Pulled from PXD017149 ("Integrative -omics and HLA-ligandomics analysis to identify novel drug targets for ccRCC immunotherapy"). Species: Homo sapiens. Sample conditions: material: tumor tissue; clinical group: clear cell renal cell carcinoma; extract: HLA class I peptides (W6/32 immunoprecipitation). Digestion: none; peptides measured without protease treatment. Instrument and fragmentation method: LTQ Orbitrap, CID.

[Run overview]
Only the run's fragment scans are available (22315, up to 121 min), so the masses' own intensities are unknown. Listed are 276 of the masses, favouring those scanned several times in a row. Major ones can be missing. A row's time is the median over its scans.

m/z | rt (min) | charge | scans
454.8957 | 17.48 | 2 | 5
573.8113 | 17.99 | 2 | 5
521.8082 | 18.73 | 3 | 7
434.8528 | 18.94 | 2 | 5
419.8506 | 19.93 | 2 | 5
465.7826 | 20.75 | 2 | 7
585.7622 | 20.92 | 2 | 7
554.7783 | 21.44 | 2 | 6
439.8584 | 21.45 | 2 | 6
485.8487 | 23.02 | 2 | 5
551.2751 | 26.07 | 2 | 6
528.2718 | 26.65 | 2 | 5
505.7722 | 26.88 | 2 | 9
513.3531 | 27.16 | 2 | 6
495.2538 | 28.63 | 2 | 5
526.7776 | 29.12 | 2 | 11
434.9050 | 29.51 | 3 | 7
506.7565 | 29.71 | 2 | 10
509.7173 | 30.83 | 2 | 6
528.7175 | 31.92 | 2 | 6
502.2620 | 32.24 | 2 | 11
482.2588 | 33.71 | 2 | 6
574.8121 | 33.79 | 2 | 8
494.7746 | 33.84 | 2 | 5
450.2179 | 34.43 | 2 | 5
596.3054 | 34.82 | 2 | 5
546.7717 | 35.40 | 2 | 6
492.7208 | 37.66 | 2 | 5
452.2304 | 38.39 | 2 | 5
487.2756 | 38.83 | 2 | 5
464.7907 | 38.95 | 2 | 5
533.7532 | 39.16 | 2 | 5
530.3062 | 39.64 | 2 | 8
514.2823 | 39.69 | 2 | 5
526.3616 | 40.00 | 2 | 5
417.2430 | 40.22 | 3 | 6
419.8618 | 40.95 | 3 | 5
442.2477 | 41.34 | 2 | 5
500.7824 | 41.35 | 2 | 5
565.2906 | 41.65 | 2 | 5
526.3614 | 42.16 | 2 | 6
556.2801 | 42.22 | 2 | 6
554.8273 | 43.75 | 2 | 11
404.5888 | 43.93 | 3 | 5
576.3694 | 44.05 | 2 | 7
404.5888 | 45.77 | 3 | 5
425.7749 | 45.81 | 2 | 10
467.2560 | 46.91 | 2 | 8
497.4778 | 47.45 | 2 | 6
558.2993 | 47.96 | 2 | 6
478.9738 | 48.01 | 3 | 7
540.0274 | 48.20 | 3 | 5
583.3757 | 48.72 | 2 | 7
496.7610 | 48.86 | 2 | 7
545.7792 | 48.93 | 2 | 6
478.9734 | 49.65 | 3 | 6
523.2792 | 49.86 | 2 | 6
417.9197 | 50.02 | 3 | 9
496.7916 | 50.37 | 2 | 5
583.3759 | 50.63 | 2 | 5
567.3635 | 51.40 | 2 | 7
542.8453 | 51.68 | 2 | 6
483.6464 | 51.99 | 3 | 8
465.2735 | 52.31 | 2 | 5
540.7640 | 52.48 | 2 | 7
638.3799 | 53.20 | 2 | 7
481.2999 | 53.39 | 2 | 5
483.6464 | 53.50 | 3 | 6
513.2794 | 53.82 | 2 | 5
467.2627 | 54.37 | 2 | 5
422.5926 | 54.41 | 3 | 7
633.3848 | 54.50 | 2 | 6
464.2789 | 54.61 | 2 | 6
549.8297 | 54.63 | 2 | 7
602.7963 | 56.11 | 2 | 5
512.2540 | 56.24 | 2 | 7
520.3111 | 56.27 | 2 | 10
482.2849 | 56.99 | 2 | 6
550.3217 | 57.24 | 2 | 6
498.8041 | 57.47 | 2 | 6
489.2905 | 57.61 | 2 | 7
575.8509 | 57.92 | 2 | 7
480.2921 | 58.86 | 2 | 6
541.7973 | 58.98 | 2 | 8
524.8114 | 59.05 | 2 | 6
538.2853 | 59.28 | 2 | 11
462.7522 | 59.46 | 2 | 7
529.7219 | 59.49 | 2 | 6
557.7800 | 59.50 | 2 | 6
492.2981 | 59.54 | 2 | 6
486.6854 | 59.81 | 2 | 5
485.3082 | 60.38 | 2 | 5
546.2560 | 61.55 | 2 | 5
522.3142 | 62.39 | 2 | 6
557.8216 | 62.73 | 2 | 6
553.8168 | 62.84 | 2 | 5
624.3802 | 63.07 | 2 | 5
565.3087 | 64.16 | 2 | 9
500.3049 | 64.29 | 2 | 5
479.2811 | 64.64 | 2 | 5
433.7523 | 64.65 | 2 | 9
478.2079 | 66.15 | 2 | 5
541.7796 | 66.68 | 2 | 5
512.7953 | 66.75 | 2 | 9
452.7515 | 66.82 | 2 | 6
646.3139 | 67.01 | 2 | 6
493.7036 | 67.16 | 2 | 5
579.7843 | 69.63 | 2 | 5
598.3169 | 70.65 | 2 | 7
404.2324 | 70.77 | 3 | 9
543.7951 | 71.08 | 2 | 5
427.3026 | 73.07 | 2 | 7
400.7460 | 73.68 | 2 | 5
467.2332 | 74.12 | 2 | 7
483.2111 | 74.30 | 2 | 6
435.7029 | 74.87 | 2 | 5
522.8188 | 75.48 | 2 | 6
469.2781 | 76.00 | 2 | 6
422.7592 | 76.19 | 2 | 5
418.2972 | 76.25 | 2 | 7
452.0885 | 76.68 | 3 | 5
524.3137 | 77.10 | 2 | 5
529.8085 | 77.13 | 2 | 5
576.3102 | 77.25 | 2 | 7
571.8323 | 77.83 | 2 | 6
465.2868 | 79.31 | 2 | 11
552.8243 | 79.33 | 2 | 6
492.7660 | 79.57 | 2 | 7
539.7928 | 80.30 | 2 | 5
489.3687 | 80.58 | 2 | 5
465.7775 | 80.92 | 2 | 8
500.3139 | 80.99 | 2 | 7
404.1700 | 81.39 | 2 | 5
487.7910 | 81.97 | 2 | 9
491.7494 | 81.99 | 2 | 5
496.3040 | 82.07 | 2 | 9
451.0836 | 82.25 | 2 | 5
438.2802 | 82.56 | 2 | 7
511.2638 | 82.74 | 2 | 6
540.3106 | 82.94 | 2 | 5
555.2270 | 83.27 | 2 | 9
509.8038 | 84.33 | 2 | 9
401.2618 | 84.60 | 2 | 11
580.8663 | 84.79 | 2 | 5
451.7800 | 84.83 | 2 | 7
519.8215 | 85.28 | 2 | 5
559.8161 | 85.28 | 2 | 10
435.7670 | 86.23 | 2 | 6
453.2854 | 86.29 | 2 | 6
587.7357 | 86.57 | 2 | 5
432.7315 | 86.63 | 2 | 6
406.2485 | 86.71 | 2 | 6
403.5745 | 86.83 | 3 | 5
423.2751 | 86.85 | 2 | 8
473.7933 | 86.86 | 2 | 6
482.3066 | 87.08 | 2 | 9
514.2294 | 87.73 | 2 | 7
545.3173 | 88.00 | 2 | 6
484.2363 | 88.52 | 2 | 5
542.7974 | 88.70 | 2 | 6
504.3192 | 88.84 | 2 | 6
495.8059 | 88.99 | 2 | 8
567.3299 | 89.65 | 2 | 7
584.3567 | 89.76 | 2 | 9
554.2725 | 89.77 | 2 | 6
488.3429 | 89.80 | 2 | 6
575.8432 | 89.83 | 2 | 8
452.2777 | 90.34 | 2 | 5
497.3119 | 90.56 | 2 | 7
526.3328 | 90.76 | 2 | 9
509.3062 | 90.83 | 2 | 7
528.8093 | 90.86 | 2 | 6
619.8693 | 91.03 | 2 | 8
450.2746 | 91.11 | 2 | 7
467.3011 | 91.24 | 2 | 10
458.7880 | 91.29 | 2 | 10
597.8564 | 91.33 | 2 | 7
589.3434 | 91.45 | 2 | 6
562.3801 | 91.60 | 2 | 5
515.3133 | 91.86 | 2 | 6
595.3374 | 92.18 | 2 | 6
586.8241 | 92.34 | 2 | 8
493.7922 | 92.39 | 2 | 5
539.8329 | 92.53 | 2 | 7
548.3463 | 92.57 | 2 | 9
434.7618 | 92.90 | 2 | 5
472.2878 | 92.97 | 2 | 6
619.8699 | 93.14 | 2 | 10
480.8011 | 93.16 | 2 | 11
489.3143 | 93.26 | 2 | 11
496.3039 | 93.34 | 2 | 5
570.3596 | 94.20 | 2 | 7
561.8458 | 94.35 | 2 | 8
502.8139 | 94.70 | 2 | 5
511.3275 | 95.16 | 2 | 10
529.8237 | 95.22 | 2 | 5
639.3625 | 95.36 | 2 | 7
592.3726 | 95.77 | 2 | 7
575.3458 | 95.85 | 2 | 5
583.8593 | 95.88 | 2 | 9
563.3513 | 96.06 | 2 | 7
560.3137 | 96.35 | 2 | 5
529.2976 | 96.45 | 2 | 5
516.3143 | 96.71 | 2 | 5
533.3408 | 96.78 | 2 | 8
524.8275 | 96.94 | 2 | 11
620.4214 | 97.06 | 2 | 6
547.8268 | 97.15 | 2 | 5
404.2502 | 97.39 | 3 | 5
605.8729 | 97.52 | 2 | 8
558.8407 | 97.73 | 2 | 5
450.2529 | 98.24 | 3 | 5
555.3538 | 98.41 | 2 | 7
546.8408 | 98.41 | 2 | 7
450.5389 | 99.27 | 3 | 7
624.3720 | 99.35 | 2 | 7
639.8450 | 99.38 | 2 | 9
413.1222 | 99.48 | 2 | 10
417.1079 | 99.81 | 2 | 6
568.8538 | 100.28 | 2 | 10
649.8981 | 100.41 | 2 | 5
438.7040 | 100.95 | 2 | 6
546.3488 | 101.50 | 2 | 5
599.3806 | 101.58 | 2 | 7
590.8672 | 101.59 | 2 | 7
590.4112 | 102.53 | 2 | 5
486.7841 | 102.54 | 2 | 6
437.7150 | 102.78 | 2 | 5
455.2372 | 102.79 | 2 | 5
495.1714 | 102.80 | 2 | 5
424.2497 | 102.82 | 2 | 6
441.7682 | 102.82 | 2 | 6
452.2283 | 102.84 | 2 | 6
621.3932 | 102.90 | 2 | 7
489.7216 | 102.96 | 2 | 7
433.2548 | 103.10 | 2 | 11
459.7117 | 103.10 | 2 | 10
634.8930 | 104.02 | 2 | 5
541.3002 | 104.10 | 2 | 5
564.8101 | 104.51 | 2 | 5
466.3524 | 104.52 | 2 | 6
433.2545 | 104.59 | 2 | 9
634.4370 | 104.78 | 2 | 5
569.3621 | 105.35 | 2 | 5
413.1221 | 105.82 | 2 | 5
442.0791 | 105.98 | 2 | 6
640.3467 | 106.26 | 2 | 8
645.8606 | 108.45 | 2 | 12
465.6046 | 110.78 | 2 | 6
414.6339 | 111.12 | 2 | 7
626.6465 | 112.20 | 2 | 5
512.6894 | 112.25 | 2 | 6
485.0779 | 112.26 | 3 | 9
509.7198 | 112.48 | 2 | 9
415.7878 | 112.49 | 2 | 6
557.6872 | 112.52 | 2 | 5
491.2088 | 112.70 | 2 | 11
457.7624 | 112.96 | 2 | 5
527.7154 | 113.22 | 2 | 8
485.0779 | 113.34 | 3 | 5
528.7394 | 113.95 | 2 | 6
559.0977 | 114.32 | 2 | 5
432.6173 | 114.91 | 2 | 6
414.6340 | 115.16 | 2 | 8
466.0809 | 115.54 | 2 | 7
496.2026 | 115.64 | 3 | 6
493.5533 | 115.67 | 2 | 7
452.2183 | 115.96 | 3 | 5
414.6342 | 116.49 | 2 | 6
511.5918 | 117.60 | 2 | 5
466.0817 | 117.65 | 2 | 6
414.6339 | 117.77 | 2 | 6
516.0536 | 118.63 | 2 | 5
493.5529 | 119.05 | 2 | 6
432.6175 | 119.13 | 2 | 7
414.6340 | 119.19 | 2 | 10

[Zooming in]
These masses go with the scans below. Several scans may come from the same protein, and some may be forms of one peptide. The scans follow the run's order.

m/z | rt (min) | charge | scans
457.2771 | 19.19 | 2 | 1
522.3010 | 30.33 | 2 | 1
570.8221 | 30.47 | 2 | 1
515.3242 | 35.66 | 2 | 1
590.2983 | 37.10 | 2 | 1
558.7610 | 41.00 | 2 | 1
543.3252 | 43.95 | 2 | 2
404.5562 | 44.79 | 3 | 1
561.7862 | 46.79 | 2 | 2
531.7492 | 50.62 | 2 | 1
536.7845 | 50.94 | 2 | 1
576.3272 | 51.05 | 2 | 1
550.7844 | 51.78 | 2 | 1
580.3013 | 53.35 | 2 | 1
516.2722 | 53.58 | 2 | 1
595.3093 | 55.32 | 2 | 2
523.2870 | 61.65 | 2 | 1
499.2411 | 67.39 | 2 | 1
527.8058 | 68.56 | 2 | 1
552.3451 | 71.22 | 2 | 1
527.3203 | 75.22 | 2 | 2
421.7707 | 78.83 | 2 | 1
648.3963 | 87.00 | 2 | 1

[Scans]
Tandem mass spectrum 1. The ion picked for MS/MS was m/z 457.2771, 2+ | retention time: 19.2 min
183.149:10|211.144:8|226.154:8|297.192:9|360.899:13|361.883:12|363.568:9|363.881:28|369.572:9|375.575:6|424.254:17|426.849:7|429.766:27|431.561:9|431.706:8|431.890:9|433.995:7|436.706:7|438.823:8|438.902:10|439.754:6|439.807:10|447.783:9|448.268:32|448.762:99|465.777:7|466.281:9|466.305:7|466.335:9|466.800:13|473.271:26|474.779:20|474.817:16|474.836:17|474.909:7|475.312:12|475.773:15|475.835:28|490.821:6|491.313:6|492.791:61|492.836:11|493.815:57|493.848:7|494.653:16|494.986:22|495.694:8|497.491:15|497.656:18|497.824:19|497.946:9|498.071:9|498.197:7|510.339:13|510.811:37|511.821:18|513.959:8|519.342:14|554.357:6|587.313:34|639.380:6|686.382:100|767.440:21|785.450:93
Sequence: KVVNPTQK
Estimated confidence: 99%
Fragment annotation:
- 686.38: y6
- 448.76: parent-NH3++
- 785.45: y7
- 587.31: y5
- 448.27: parent-H2O++
- 473.27: y4
- 767.44: b7
- 424.25: b4-NH3
- 211.14: b2-NH3
- 639.38: b6

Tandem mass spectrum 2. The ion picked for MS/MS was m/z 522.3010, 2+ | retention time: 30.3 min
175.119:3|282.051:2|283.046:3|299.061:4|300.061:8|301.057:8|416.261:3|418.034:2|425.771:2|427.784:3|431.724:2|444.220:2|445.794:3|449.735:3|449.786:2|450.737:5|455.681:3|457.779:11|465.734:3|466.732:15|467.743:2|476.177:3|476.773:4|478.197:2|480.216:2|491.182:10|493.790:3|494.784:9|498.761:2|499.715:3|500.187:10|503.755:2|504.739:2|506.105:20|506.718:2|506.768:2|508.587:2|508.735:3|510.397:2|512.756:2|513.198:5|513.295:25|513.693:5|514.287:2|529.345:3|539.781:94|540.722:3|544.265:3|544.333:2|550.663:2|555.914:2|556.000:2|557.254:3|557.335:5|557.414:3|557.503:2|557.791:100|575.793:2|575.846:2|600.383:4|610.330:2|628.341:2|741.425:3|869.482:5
Sequence: EASRAILQR
Estimated confidence: 90%
Fragment annotation:
- 513.30: parent-H2O++
- 457.78: y8++
- 869.48: b8
- 600.38: y5
- 416.26: y3
- 529.35: y4
- 175.12: y1
- 741.43: b7
- 444.22: b4
- 610.33: b6-H2O
- 628.34: b6

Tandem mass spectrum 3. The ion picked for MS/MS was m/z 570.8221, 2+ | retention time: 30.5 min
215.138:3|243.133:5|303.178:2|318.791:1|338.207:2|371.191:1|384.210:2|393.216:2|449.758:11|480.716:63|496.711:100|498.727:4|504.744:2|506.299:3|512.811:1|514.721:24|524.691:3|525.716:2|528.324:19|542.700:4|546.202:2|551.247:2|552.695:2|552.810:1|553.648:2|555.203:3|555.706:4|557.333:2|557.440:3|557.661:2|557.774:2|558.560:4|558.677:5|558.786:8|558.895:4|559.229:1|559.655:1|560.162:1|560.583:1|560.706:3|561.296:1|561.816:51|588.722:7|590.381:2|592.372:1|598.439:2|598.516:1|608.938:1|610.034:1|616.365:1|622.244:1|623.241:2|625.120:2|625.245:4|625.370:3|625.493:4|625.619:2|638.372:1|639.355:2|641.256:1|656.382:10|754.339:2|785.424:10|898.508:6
Sequence: EIIEQPKQR
Estimated confidence: 99%
Fragment annotation:
- 561.82: parent-H2O++
- 528.32: y4
- 449.76: y7++
- 785.42: y6
- 656.38: y5
- 898.51: y7
- 243.13: b2
- 215.14: a2
- 506.30: y8++
- 384.21: y6-H2O++
- 303.18: y2
- 393.22: y6++
- 639.36: y5-NH3
- 338.21: b3-H2O
- 371.19: internal-IEQ

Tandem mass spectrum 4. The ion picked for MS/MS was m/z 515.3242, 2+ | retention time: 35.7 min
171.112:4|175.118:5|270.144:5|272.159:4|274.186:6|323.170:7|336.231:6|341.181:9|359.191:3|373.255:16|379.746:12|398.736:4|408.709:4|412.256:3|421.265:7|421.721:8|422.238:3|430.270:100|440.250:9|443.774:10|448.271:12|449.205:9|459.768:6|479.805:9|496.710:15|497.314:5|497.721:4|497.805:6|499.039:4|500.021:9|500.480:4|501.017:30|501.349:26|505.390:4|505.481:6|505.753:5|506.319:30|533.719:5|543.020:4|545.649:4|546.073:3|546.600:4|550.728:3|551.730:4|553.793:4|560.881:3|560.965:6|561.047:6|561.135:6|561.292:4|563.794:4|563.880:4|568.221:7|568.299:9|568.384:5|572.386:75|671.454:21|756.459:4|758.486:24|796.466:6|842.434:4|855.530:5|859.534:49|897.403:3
Sequence: AVTSVAKVVR
Estimated confidence: 99%
Fragment annotation:
- 430.27: y8++
- 572.39: y5
- 859.53: y8
- 506.32: parent-H2O++
- 501.35: y4
- 758.49: y7
- 671.45: y6
- 373.26: y3
- 379.75: y7++
- 440.25: b5-H2O
- 479.81: y9++
- 341.18: b4-H2O
- 421.27: y8-H2O++
- 336.23: y6++
- 274.19: y2
- 175.12: y1
- 855.53: b9
- 272.16: b3
- 171.11: b2
- 756.46: b8
- 359.19: b4

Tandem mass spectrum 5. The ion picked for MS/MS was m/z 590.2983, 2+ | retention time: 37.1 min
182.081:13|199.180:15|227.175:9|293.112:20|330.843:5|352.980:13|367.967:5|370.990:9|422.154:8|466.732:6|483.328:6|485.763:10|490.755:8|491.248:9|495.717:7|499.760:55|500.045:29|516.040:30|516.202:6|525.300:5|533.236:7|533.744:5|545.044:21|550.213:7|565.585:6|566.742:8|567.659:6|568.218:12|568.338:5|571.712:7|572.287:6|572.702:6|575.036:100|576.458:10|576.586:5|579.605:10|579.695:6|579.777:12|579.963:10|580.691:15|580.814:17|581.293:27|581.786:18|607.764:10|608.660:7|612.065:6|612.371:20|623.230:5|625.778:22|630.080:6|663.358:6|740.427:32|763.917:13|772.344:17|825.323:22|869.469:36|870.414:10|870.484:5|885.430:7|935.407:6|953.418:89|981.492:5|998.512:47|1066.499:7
Sequence: ILKQEQEEY
Estimated confidence: 99%
Fragment annotation:
- 953.42: y7
- 499.76: b8++
- 998.51: b8
- 869.47: b7
- 740.43: b6
- 581.29: parent-H2O++
- 825.32: y6
- 293.11: y2-H2O
- 612.37: b5
- 581.79: parent-NH3++
- 199.18: a2
- 182.08: y1
- 568.22: y4
- 227.18: b2
- 491.25: b8-NH3++
- 422.15: y3-H2O
- 490.76: b8-H2O++
- 1066.50: y8
- 550.21: y4-H2O
- 483.33: b4
- 935.41: y7-H2O
- 981.49: b8-NH3

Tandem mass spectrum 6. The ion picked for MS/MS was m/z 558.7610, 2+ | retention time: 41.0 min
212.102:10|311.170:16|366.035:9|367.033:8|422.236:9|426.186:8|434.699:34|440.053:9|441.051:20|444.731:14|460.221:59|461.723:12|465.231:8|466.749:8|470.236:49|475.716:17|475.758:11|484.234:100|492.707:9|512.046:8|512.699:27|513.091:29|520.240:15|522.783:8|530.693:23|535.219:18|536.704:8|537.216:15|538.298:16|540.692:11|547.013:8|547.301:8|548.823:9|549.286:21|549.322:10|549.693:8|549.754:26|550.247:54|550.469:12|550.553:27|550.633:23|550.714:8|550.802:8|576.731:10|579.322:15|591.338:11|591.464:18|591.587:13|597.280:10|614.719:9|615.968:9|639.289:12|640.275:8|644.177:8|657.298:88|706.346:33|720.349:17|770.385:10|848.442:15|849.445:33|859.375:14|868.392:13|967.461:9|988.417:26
Sequence: KEFDHPNVM
Estimated confidence: 99%
Fragment annotation:
- 484.23: b8++
- 657.30: b5
- 460.22: y4
- 550.25: parent-NH3++
- 434.70: b7++
- 549.75: parent-H2O++
- 988.42: y8
- 475.72: b8-NH3++
- 311.17: internal-PNV
- 520.24: b4
- 859.38: y7
- 868.39: b7
- 639.29: b5-H2O
- 212.10: internal-PN
- 597.28: y5
- 967.46: b8
- 426.19: b7-NH3++
- 640.28: b5-NH3

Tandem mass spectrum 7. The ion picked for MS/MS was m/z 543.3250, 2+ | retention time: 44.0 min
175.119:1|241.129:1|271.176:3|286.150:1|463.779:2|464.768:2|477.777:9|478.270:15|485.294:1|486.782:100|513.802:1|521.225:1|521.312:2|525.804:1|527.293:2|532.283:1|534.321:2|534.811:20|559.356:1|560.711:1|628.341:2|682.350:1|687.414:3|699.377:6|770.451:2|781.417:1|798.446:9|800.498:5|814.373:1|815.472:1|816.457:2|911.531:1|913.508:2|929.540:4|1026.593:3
Sequence: REIQTAVRL
Estimated confidence: 99%
Fragment annotation:
- 534.81: parent-NH3++
- 798.45: b7
- 477.78: b8++
- 699.38: b6
- 800.50: y7
- 929.54: y8
- 687.41: y6
- 271.18: y2-NH3
- 534.32: parent-H2O++
- 770.45: a7
- 628.34: b5
- 527.29: b4
- 781.42: b7-NH3
- 559.36: y5
- 286.15: b2
- 682.35: b6-NH3
- 911.53: y8-H2O

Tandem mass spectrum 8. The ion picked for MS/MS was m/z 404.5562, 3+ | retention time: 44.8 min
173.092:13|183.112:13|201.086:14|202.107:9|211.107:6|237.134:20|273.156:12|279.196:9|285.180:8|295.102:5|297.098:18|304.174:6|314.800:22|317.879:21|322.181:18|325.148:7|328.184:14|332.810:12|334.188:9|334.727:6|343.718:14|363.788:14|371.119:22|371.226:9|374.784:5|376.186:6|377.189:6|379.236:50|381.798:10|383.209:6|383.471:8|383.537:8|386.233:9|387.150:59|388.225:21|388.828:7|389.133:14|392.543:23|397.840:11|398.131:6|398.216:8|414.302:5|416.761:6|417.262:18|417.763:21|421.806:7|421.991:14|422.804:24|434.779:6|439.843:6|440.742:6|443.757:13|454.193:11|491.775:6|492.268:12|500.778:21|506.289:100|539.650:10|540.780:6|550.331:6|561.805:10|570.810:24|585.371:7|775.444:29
Sequence: AEVHPAGRYVL
Estimated confidence: 99%
Fragment annotation:
- 506.29: y9++
- 775.44: y7
- 570.81: y10++
- 388.23: y7++
- 201.09: b2
- 173.09: a2
- 561.81: y10-H2O++
- 334.19: internal-VHP
- 377.19: internal-GRY
- 540.78: b10++
- 550.33: y4

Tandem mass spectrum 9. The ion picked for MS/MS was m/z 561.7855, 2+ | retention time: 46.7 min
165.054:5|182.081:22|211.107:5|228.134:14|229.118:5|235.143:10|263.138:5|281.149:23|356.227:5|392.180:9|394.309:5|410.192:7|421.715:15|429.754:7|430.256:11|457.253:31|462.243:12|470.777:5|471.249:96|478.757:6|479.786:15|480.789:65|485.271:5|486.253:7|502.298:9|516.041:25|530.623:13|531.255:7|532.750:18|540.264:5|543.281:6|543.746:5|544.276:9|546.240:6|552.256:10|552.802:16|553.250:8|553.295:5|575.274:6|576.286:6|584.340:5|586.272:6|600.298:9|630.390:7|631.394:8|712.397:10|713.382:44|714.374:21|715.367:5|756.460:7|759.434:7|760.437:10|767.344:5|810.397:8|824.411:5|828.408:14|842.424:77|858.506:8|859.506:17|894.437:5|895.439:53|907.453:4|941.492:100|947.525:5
Sequence: VQKEDIEVY
Estimated confidence: 99%
Fragment annotation:
- 941.49: b8
- 471.25: b8++
- 842.42: b7
- 895.44: y7
- 713.38: b6
- 281.15: y2
- 182.08: y1
- 421.72: b7++
- 228.13: b2
- 462.24: b8-H2O++
- 392.18: y3-H2O
- 600.30: b5
- 410.19: y3
- 486.25: internal-KEDI
- 211.11: b2-NH3
- 767.34: y6
- 229.12: internal-DI
- 485.27: b4
- 824.41: b7-H2O
- 356.23: b3
Probable co-eluting peptide: YVVEKVLDR/2 at m/z 560.82, with b2 263.14, y4 502.30, y5 630.39, y6 759.43, y7 858.51

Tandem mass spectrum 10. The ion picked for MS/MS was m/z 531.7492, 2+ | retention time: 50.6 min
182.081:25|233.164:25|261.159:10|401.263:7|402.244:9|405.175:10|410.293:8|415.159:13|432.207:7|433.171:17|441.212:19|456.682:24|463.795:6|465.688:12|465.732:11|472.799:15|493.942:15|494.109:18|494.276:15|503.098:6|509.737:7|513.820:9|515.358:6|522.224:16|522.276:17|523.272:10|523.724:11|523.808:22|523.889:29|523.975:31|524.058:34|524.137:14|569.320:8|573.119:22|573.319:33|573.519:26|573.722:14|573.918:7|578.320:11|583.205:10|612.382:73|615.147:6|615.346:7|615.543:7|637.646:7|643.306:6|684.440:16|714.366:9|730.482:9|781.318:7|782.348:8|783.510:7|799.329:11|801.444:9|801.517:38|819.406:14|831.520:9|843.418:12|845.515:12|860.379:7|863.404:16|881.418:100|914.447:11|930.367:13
Sequence: IEHPSMSVY
Estimated confidence: 75%
Alternative assignments: anything else (prob. 25%)
Fragment annotation:
- 881.42: b8
- 182.08: y1
- 441.21: b8++
- 863.40: b8-H2O
- 782.35: b7
- 432.21: b8-H2O++

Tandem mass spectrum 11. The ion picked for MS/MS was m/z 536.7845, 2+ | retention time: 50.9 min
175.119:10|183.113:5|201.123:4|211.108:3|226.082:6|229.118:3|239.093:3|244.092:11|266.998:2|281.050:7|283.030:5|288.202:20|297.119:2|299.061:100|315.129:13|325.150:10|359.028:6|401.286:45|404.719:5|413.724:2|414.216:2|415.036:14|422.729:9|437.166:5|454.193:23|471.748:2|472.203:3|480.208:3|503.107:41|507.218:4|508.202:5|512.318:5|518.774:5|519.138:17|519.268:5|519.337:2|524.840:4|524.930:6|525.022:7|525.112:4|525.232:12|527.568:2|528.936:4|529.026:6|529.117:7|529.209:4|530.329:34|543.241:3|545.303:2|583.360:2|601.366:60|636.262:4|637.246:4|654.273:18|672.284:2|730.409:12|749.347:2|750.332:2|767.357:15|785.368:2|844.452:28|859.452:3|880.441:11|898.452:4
Sequence: EVNEAELLR
Estimated confidence: 99%
Fragment annotation:
- 601.37: y5
- 401.29: y3
- 530.33: y4
- 844.45: y7
- 454.19: b4-H2O
- 288.20: y2
- 654.27: b6-H2O
- 767.36: b7-H2O
- 315.13: internal-NEA
- 525.23: b5-H2O
- 730.41: y6
- 244.09: internal-NE
- 880.44: b8-H2O
- 325.15: b3-H2O
- 175.12: y1
- 422.73: y7++
- 226.08: internal-NE-H2O
- 512.32: y4-H2O
- 898.45: b8
- 201.12: a2
- 472.20: b4
- 211.11: b2-H2O
- 229.12: b2
- 543.24: b5
- 297.12: internal-NEA-H2O
- 672.28: b6
- 785.37: b7
- 583.36: y5-H2O
- 413.72: y7-H2O++
- 414.22: y7-NH3++

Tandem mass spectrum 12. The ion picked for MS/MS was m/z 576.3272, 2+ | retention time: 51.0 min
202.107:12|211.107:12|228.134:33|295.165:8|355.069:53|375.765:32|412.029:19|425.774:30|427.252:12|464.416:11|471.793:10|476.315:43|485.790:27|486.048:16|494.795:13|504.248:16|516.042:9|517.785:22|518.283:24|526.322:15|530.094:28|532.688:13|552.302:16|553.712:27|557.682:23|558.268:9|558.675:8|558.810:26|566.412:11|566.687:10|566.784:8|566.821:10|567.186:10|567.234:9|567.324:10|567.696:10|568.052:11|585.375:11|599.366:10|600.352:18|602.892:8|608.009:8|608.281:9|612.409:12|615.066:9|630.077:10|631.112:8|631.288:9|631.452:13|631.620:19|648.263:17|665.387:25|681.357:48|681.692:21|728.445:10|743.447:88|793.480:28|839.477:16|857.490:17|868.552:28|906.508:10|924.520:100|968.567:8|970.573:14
Sequence: VQMKIKELY
Estimated confidence: 99%
Fragment annotation:
- 924.52: y7
- 228.13: b2
- 793.48: y6
- 485.79: b8++
- 665.39: y5
- 518.28: y8-NH3++
- 517.79: y8-H2O++
- 600.35: b5
- 857.49: b7
- 552.30: y4
- 839.48: b7-H2O
- 970.57: b8
- 211.11: b2-NH3
- 728.45: b6
- 567.32: parent-H2O++
- 906.51: y7-H2O
- 295.17: y2

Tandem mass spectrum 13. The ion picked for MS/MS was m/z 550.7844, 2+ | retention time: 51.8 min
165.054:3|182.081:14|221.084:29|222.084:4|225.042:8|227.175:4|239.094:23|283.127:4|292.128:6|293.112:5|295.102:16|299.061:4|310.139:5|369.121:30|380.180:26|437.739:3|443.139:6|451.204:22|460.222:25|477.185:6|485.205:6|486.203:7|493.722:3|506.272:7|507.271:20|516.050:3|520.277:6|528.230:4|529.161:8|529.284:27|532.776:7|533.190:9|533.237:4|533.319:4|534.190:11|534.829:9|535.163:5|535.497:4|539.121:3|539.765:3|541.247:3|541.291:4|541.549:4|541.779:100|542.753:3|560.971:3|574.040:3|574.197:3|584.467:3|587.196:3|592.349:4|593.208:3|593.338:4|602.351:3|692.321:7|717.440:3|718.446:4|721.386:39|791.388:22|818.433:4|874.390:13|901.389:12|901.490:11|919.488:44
Sequence: IIIHDEPTY
Estimated confidence: 99%
Fragment annotation:
- 541.78: parent-H2O++
- 919.49: b8
- 721.39: b6
- 380.18: y3
- 182.08: y1
- 874.39: y7
- 283.13: y2
- 818.43: b7
- 592.35: b5
- 227.18: b2

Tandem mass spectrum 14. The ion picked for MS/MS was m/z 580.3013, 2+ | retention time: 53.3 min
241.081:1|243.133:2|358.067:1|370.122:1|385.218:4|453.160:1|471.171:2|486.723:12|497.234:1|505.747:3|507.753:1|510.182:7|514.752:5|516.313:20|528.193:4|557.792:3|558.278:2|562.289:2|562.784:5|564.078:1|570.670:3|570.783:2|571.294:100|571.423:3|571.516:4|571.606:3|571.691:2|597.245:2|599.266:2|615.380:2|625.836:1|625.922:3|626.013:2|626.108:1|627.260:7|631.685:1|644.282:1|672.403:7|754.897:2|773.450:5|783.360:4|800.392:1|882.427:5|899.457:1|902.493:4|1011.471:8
Sequence: QEETGVRVEL
Estimated confidence: 99%
Fragment annotation:
- 571.29: parent-H2O++
- 516.31: y4
- 1011.47: b9-NH3
- 627.26: b6-NH3
- 672.40: y6
- 773.45: y7
- 882.43: b8-NH3
- 514.75: b9++
- 528.19: b5-NH3
- 783.36: b7-NH3
- 902.49: y8
- 385.22: internal-RVE
- 505.75: b9-H2O++
- 471.17: b4-NH3
- 615.38: y5
- 243.13: y2-H2O
- 899.46: b8
- 241.08: b2-NH3
- 800.39: b7
- 370.12: b3-NH3
- 644.28: b6
- 507.75: y9-NH3++

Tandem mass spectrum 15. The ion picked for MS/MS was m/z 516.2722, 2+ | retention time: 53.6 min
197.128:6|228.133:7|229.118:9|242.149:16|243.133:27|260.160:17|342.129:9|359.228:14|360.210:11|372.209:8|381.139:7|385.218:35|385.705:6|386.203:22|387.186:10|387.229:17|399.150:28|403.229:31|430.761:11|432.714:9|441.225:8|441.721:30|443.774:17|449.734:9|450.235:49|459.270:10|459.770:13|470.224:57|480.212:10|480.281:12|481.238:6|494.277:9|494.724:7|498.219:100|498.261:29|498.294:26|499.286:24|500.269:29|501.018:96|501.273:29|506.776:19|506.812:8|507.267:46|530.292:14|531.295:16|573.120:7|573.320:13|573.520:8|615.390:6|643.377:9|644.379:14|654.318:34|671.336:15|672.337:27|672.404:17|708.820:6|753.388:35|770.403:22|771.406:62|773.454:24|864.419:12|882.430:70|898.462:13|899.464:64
Against scan 14, the neutral mass is about 128.06 Da lighter. Recurring here: scan 14's y5, y6 and y7. Moved by the same mass: that scan's b7 to 672.34 (b6 here), b8 to 771.41 (b7 here).
Sequence: EETGVRVEL
Estimated confidence: 99%
Fragment annotation:
- 498.22: b5-H2O
- 882.43: b8-H2O
- 771.41: b7
- 507.27: parent-H2O++
- 385.22: internal-RVE
- 753.39: b7-H2O
- 654.32: b6-H2O
- 441.72: b8-H2O++
- 399.15: b4-H2O
- 672.34: b6
- 243.13: y2-H2O
- 498.29: y4-H2O
- 773.45: y7
- 499.29: y4-NH3
- 386.20: b7++
- 387.23: y7++
- 672.40: y6
- 360.21: y3
- 229.12: internal-VE
- 342.13: b3-H2O
- 615.39: y5
Probable co-eluting peptide: KEEIGNVQL/2 at m/z 515.28, with y2 260.16, y3 359.23, b3 387.19, b4 500.27, y5 530.29, y6 643.38, b6 671.34, b7 770.40, b8 898.46

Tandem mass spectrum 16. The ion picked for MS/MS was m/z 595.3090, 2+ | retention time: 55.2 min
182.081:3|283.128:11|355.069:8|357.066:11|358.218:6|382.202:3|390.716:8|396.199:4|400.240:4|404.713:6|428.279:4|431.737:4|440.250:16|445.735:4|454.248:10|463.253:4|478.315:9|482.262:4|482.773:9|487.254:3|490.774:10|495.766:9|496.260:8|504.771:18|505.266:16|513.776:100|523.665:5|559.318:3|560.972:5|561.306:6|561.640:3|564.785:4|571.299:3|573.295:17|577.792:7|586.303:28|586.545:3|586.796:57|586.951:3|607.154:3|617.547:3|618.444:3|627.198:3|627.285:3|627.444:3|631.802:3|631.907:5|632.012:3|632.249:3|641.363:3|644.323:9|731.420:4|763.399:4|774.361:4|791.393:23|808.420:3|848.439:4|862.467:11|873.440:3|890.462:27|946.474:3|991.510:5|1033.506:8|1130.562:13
Sequence: RSRGFGFVTY
Estimated confidence: 99%
Fragment annotation:
- 586.80: parent-NH3++
- 586.30: parent-H2O++
- 890.46: b8-NH3
- 791.39: b7-NH3
- 504.77: b9++
- 283.13: y2
- 454.25: b8++
- 495.77: b9-H2O++
- 644.32: b6-NH3
- 496.26: b9-NH3++
- 1033.51: y9
- 404.71: b7++
- 991.51: b9-NH3
- 445.74: b8-NH3++
- 396.20: b7-NH3++
- 400.24: b3
- 808.42: b7
- 946.47: y8
- 182.08: y1

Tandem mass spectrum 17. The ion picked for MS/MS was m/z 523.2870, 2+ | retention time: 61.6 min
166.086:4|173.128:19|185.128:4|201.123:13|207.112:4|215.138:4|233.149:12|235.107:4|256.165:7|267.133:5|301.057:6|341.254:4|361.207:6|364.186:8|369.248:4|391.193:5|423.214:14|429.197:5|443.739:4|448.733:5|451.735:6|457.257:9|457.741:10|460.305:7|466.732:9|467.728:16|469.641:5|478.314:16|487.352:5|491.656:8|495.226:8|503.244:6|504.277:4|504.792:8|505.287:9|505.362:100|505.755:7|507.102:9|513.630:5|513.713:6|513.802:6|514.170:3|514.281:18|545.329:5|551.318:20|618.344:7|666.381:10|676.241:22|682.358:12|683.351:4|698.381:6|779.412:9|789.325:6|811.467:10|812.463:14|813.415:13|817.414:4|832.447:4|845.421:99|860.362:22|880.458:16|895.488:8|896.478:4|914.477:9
Sequence: YAQLHSLTL
Estimated confidence: 80%
Alternative assignments: anything else (prob. 20%)
Fragment annotation:
- 514.28: parent-H2O++
- 813.42: b7
- 233.15: y2
- 457.74: b8++
- 811.47: y7
- 914.48: b8
- 448.73: b8-H2O++
- 235.11: b2
- 207.11: a2
- 215.14: y2-H2O
Probable co-eluting peptide: TVYMGKVTF/2 at m/z 523.27, with y1 166.09, b2 201.12, y2 267.13, b3 364.19, b4 495.23, y5 551.32, y6 682.36, b7 779.41, y7 845.42, b8 880.46

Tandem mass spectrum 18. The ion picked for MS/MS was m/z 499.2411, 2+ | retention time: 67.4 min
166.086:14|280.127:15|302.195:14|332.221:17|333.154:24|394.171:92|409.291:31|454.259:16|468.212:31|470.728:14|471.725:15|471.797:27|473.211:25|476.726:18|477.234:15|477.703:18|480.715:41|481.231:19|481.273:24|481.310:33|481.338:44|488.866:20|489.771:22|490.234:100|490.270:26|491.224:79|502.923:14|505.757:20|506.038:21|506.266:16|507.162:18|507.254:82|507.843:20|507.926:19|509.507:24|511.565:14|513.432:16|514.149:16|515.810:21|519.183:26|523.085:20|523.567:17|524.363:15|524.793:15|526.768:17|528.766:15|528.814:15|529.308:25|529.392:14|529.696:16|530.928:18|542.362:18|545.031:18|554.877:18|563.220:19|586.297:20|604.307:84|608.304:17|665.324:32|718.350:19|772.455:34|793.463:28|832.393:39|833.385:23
Sequence: GQFGTINNF
Estimated confidence: 99%
Fragment annotation:
- 490.23: parent-H2O++
- 394.17: y3
- 604.31: b6
- 507.25: y4
- 491.22: b5
- 832.39: b8
- 665.32: y6
- 473.21: b5-H2O
- 333.15: b3
- 586.30: b6-H2O
- 718.35: b7
- 608.30: y5
- 280.13: y2
- 166.09: y1

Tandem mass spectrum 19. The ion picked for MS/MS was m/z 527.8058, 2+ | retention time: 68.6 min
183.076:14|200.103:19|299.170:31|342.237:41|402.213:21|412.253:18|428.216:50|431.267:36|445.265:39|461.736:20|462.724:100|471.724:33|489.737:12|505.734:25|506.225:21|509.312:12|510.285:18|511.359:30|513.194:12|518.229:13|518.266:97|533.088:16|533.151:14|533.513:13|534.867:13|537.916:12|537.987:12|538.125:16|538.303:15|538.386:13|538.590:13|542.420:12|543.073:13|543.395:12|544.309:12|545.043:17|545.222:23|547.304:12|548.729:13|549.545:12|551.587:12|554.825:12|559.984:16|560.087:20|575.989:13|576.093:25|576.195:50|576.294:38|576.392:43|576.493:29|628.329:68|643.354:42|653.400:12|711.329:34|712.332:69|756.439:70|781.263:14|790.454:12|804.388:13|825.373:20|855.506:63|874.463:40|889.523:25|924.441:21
Sequence: AQVLLQHVF
Estimated confidence: 99%
Fragment annotation:
- 756.44: y6
- 855.51: y7
- 643.35: y5
- 445.27: b8++
- 299.17: b3
- 889.52: b8
- 402.21: y3
- 200.10: b2
- 412.25: b4
- 183.08: b2-NH3
- 653.40: b6
- 790.45: b7

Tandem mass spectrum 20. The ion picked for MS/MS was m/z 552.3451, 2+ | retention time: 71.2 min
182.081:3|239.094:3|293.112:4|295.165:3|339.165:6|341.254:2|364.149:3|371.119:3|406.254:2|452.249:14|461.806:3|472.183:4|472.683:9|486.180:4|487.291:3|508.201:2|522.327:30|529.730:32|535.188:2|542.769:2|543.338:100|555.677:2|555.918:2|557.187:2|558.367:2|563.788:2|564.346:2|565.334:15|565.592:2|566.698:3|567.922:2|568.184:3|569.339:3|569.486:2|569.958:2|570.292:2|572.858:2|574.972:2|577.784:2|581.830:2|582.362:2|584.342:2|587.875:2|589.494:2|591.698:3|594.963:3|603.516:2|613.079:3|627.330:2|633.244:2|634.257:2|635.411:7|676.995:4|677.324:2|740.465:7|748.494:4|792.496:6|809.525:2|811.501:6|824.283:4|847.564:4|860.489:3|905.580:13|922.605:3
Sequence: QQVLLKVLY
Estimated confidence: 99%
Fragment annotation:
- 543.34: parent-H2O++
- 522.33: y4
- 565.33: b5-NH3
- 452.25: b4-NH3
- 905.58: b8-NH3
- 635.41: y5
- 792.50: b7-NH3
- 339.17: b3-NH3
- 748.49: y6
- 847.56: y7
- 922.61: b8
- 182.08: y1
- 461.81: b8++
- 295.17: y2
- 341.25: internal-LKV
- 582.36: b5
- 564.35: b5-H2O
- 809.53: b7

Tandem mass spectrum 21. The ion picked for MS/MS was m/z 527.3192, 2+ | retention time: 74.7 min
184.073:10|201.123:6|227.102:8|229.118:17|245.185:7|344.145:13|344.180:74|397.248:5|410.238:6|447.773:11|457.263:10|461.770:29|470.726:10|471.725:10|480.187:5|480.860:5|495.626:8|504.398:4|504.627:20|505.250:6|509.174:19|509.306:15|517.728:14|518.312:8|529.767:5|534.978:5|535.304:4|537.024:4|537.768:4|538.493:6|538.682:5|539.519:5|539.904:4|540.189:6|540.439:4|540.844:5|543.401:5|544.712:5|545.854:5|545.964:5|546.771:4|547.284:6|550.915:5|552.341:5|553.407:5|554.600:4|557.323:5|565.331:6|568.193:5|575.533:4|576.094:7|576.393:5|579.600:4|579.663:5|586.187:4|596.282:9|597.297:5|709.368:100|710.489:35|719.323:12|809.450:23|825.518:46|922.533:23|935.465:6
Sequence: VEDPRVLLL
Estimated confidence: 99%
Fragment annotation:
- 825.52: y7
- 710.49: y6
- 461.77: b8++
- 922.53: b8
- 809.45: b7
- 229.12: b2
- 344.15: b3
- 518.31: parent-H2O++
- 245.19: y2
- 201.12: a2
- 597.30: b5

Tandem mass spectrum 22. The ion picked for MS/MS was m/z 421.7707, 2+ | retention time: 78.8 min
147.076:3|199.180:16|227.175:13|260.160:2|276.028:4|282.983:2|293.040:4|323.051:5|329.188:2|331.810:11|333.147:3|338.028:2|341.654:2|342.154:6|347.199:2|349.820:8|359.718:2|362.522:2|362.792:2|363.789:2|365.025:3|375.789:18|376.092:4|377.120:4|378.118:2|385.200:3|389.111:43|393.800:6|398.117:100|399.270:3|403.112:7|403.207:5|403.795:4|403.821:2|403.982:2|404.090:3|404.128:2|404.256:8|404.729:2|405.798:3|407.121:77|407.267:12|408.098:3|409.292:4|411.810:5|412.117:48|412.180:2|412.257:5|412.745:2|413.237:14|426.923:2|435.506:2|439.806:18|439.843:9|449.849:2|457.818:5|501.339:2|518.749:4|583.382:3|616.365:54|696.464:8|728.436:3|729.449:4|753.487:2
Sequence: LLDKIIGA
Estimated confidence: 85%
Alternative assignments: ILDKLLGA (prob. 10%)
Fragment annotation for the first candidate:
- 616.37: y6
- 199.18: a2
- 227.18: b2
- 696.46: b6
- 729.45: y7
- 147.08: y2
- 583.38: b5
- 501.34: y5
- 260.16: y3
- 753.49: b7

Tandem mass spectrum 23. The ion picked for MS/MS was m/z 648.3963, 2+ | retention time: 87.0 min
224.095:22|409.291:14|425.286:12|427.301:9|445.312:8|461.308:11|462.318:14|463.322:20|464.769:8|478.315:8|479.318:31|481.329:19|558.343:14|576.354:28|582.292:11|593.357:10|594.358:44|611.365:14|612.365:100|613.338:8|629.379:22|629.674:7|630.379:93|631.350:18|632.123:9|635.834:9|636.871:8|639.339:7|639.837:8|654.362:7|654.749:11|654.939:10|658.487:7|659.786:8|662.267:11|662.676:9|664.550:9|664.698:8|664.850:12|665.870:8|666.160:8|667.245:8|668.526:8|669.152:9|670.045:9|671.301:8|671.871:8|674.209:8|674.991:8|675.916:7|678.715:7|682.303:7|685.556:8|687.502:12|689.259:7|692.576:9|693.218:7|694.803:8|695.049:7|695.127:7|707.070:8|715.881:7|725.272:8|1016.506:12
Sequence: unknown

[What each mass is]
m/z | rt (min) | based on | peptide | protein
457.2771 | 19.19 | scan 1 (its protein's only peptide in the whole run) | KVVNPTQK | SERPINA1 (or a close relative) (rests on one peptide)
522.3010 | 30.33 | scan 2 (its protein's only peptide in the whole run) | EASRAILQR | ALKBH7 (rests on one peptide)
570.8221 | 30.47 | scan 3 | EIIEQPKQR | RELA
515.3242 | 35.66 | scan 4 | AVTSVAKVVR | IFI27
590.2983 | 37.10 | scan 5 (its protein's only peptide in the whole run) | ILKQEQEEY | MYO1G (rests on one peptide)
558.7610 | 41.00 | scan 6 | KEFDHPNVM | AXL
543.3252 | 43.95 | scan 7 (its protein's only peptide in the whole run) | REIQTAVRL | H2BC5 (or a close relative) (rests on one peptide)
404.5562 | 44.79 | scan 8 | AEVHPAGRYVL | AXL
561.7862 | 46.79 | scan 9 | VQKEDIEVY | RELA
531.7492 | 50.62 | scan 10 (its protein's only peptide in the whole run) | IEHPSMSVY (uncertain) | TP53INP1 (or a close relative), if the peptide is right (rests on one peptide)
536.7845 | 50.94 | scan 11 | EVNEAELLR | CAVIN1
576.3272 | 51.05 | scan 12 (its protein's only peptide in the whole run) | VQMKIKELY | PIAS1 (or a close relative) (rests on one peptide)
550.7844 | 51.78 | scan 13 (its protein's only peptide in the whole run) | IIIHDEPTY | PEAK1 (rests on one peptide)
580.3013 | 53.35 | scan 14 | QEETGVRVEL | WNK1
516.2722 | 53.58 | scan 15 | EETGVRVEL | WNK1
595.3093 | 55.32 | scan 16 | RSRGFGFVTY | HNRNPA1 (or a close relative)
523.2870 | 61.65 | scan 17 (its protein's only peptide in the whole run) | YAQLHSLTL (uncertain) | LILRB1 (or a close relative), if the peptide is right (rests on one peptide)
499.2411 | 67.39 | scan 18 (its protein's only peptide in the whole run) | GQFGTINNF | BECN1 (rests on one peptide)
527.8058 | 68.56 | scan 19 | AQVLLQHVF | NYNRIN
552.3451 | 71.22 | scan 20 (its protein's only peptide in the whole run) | QQVLLKVLY | IPO7 (rests on one peptide)
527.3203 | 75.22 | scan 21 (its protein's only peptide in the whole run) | VEDPRVLLL | DLST (rests on one peptide)
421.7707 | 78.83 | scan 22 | LLDKIIGA | CAVIN1 (or a close relative)
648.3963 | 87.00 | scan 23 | unlabelled | -

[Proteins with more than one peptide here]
- Scans 3 and 9: 2 peptides of Transcription factor p65 (RELA, Q04206). These scans cover residues 22-30 and 219-227 of its 551 residues.
- Scans 6 and 8: 2 peptides of Tyrosine-protein kinase receptor UFO (AXL, P30530). These scans cover residues 590-598 and 858-868 of its 894 residues.
- Scans 11 and 22: 2 peptides of Caveolae-associated protein 1 (CAVIN1, Q6NZI2). These scans cover residues 57-64 and 139-147 of its 390 residues. 1 of the peptides could also come from a close relative.
- Scans 14 and 15: 2 peptides of Serine/threonine-protein kinase WNK1 (WNK1, Q9H4A3). These scans cover residues 480-489 of its 2382 residues.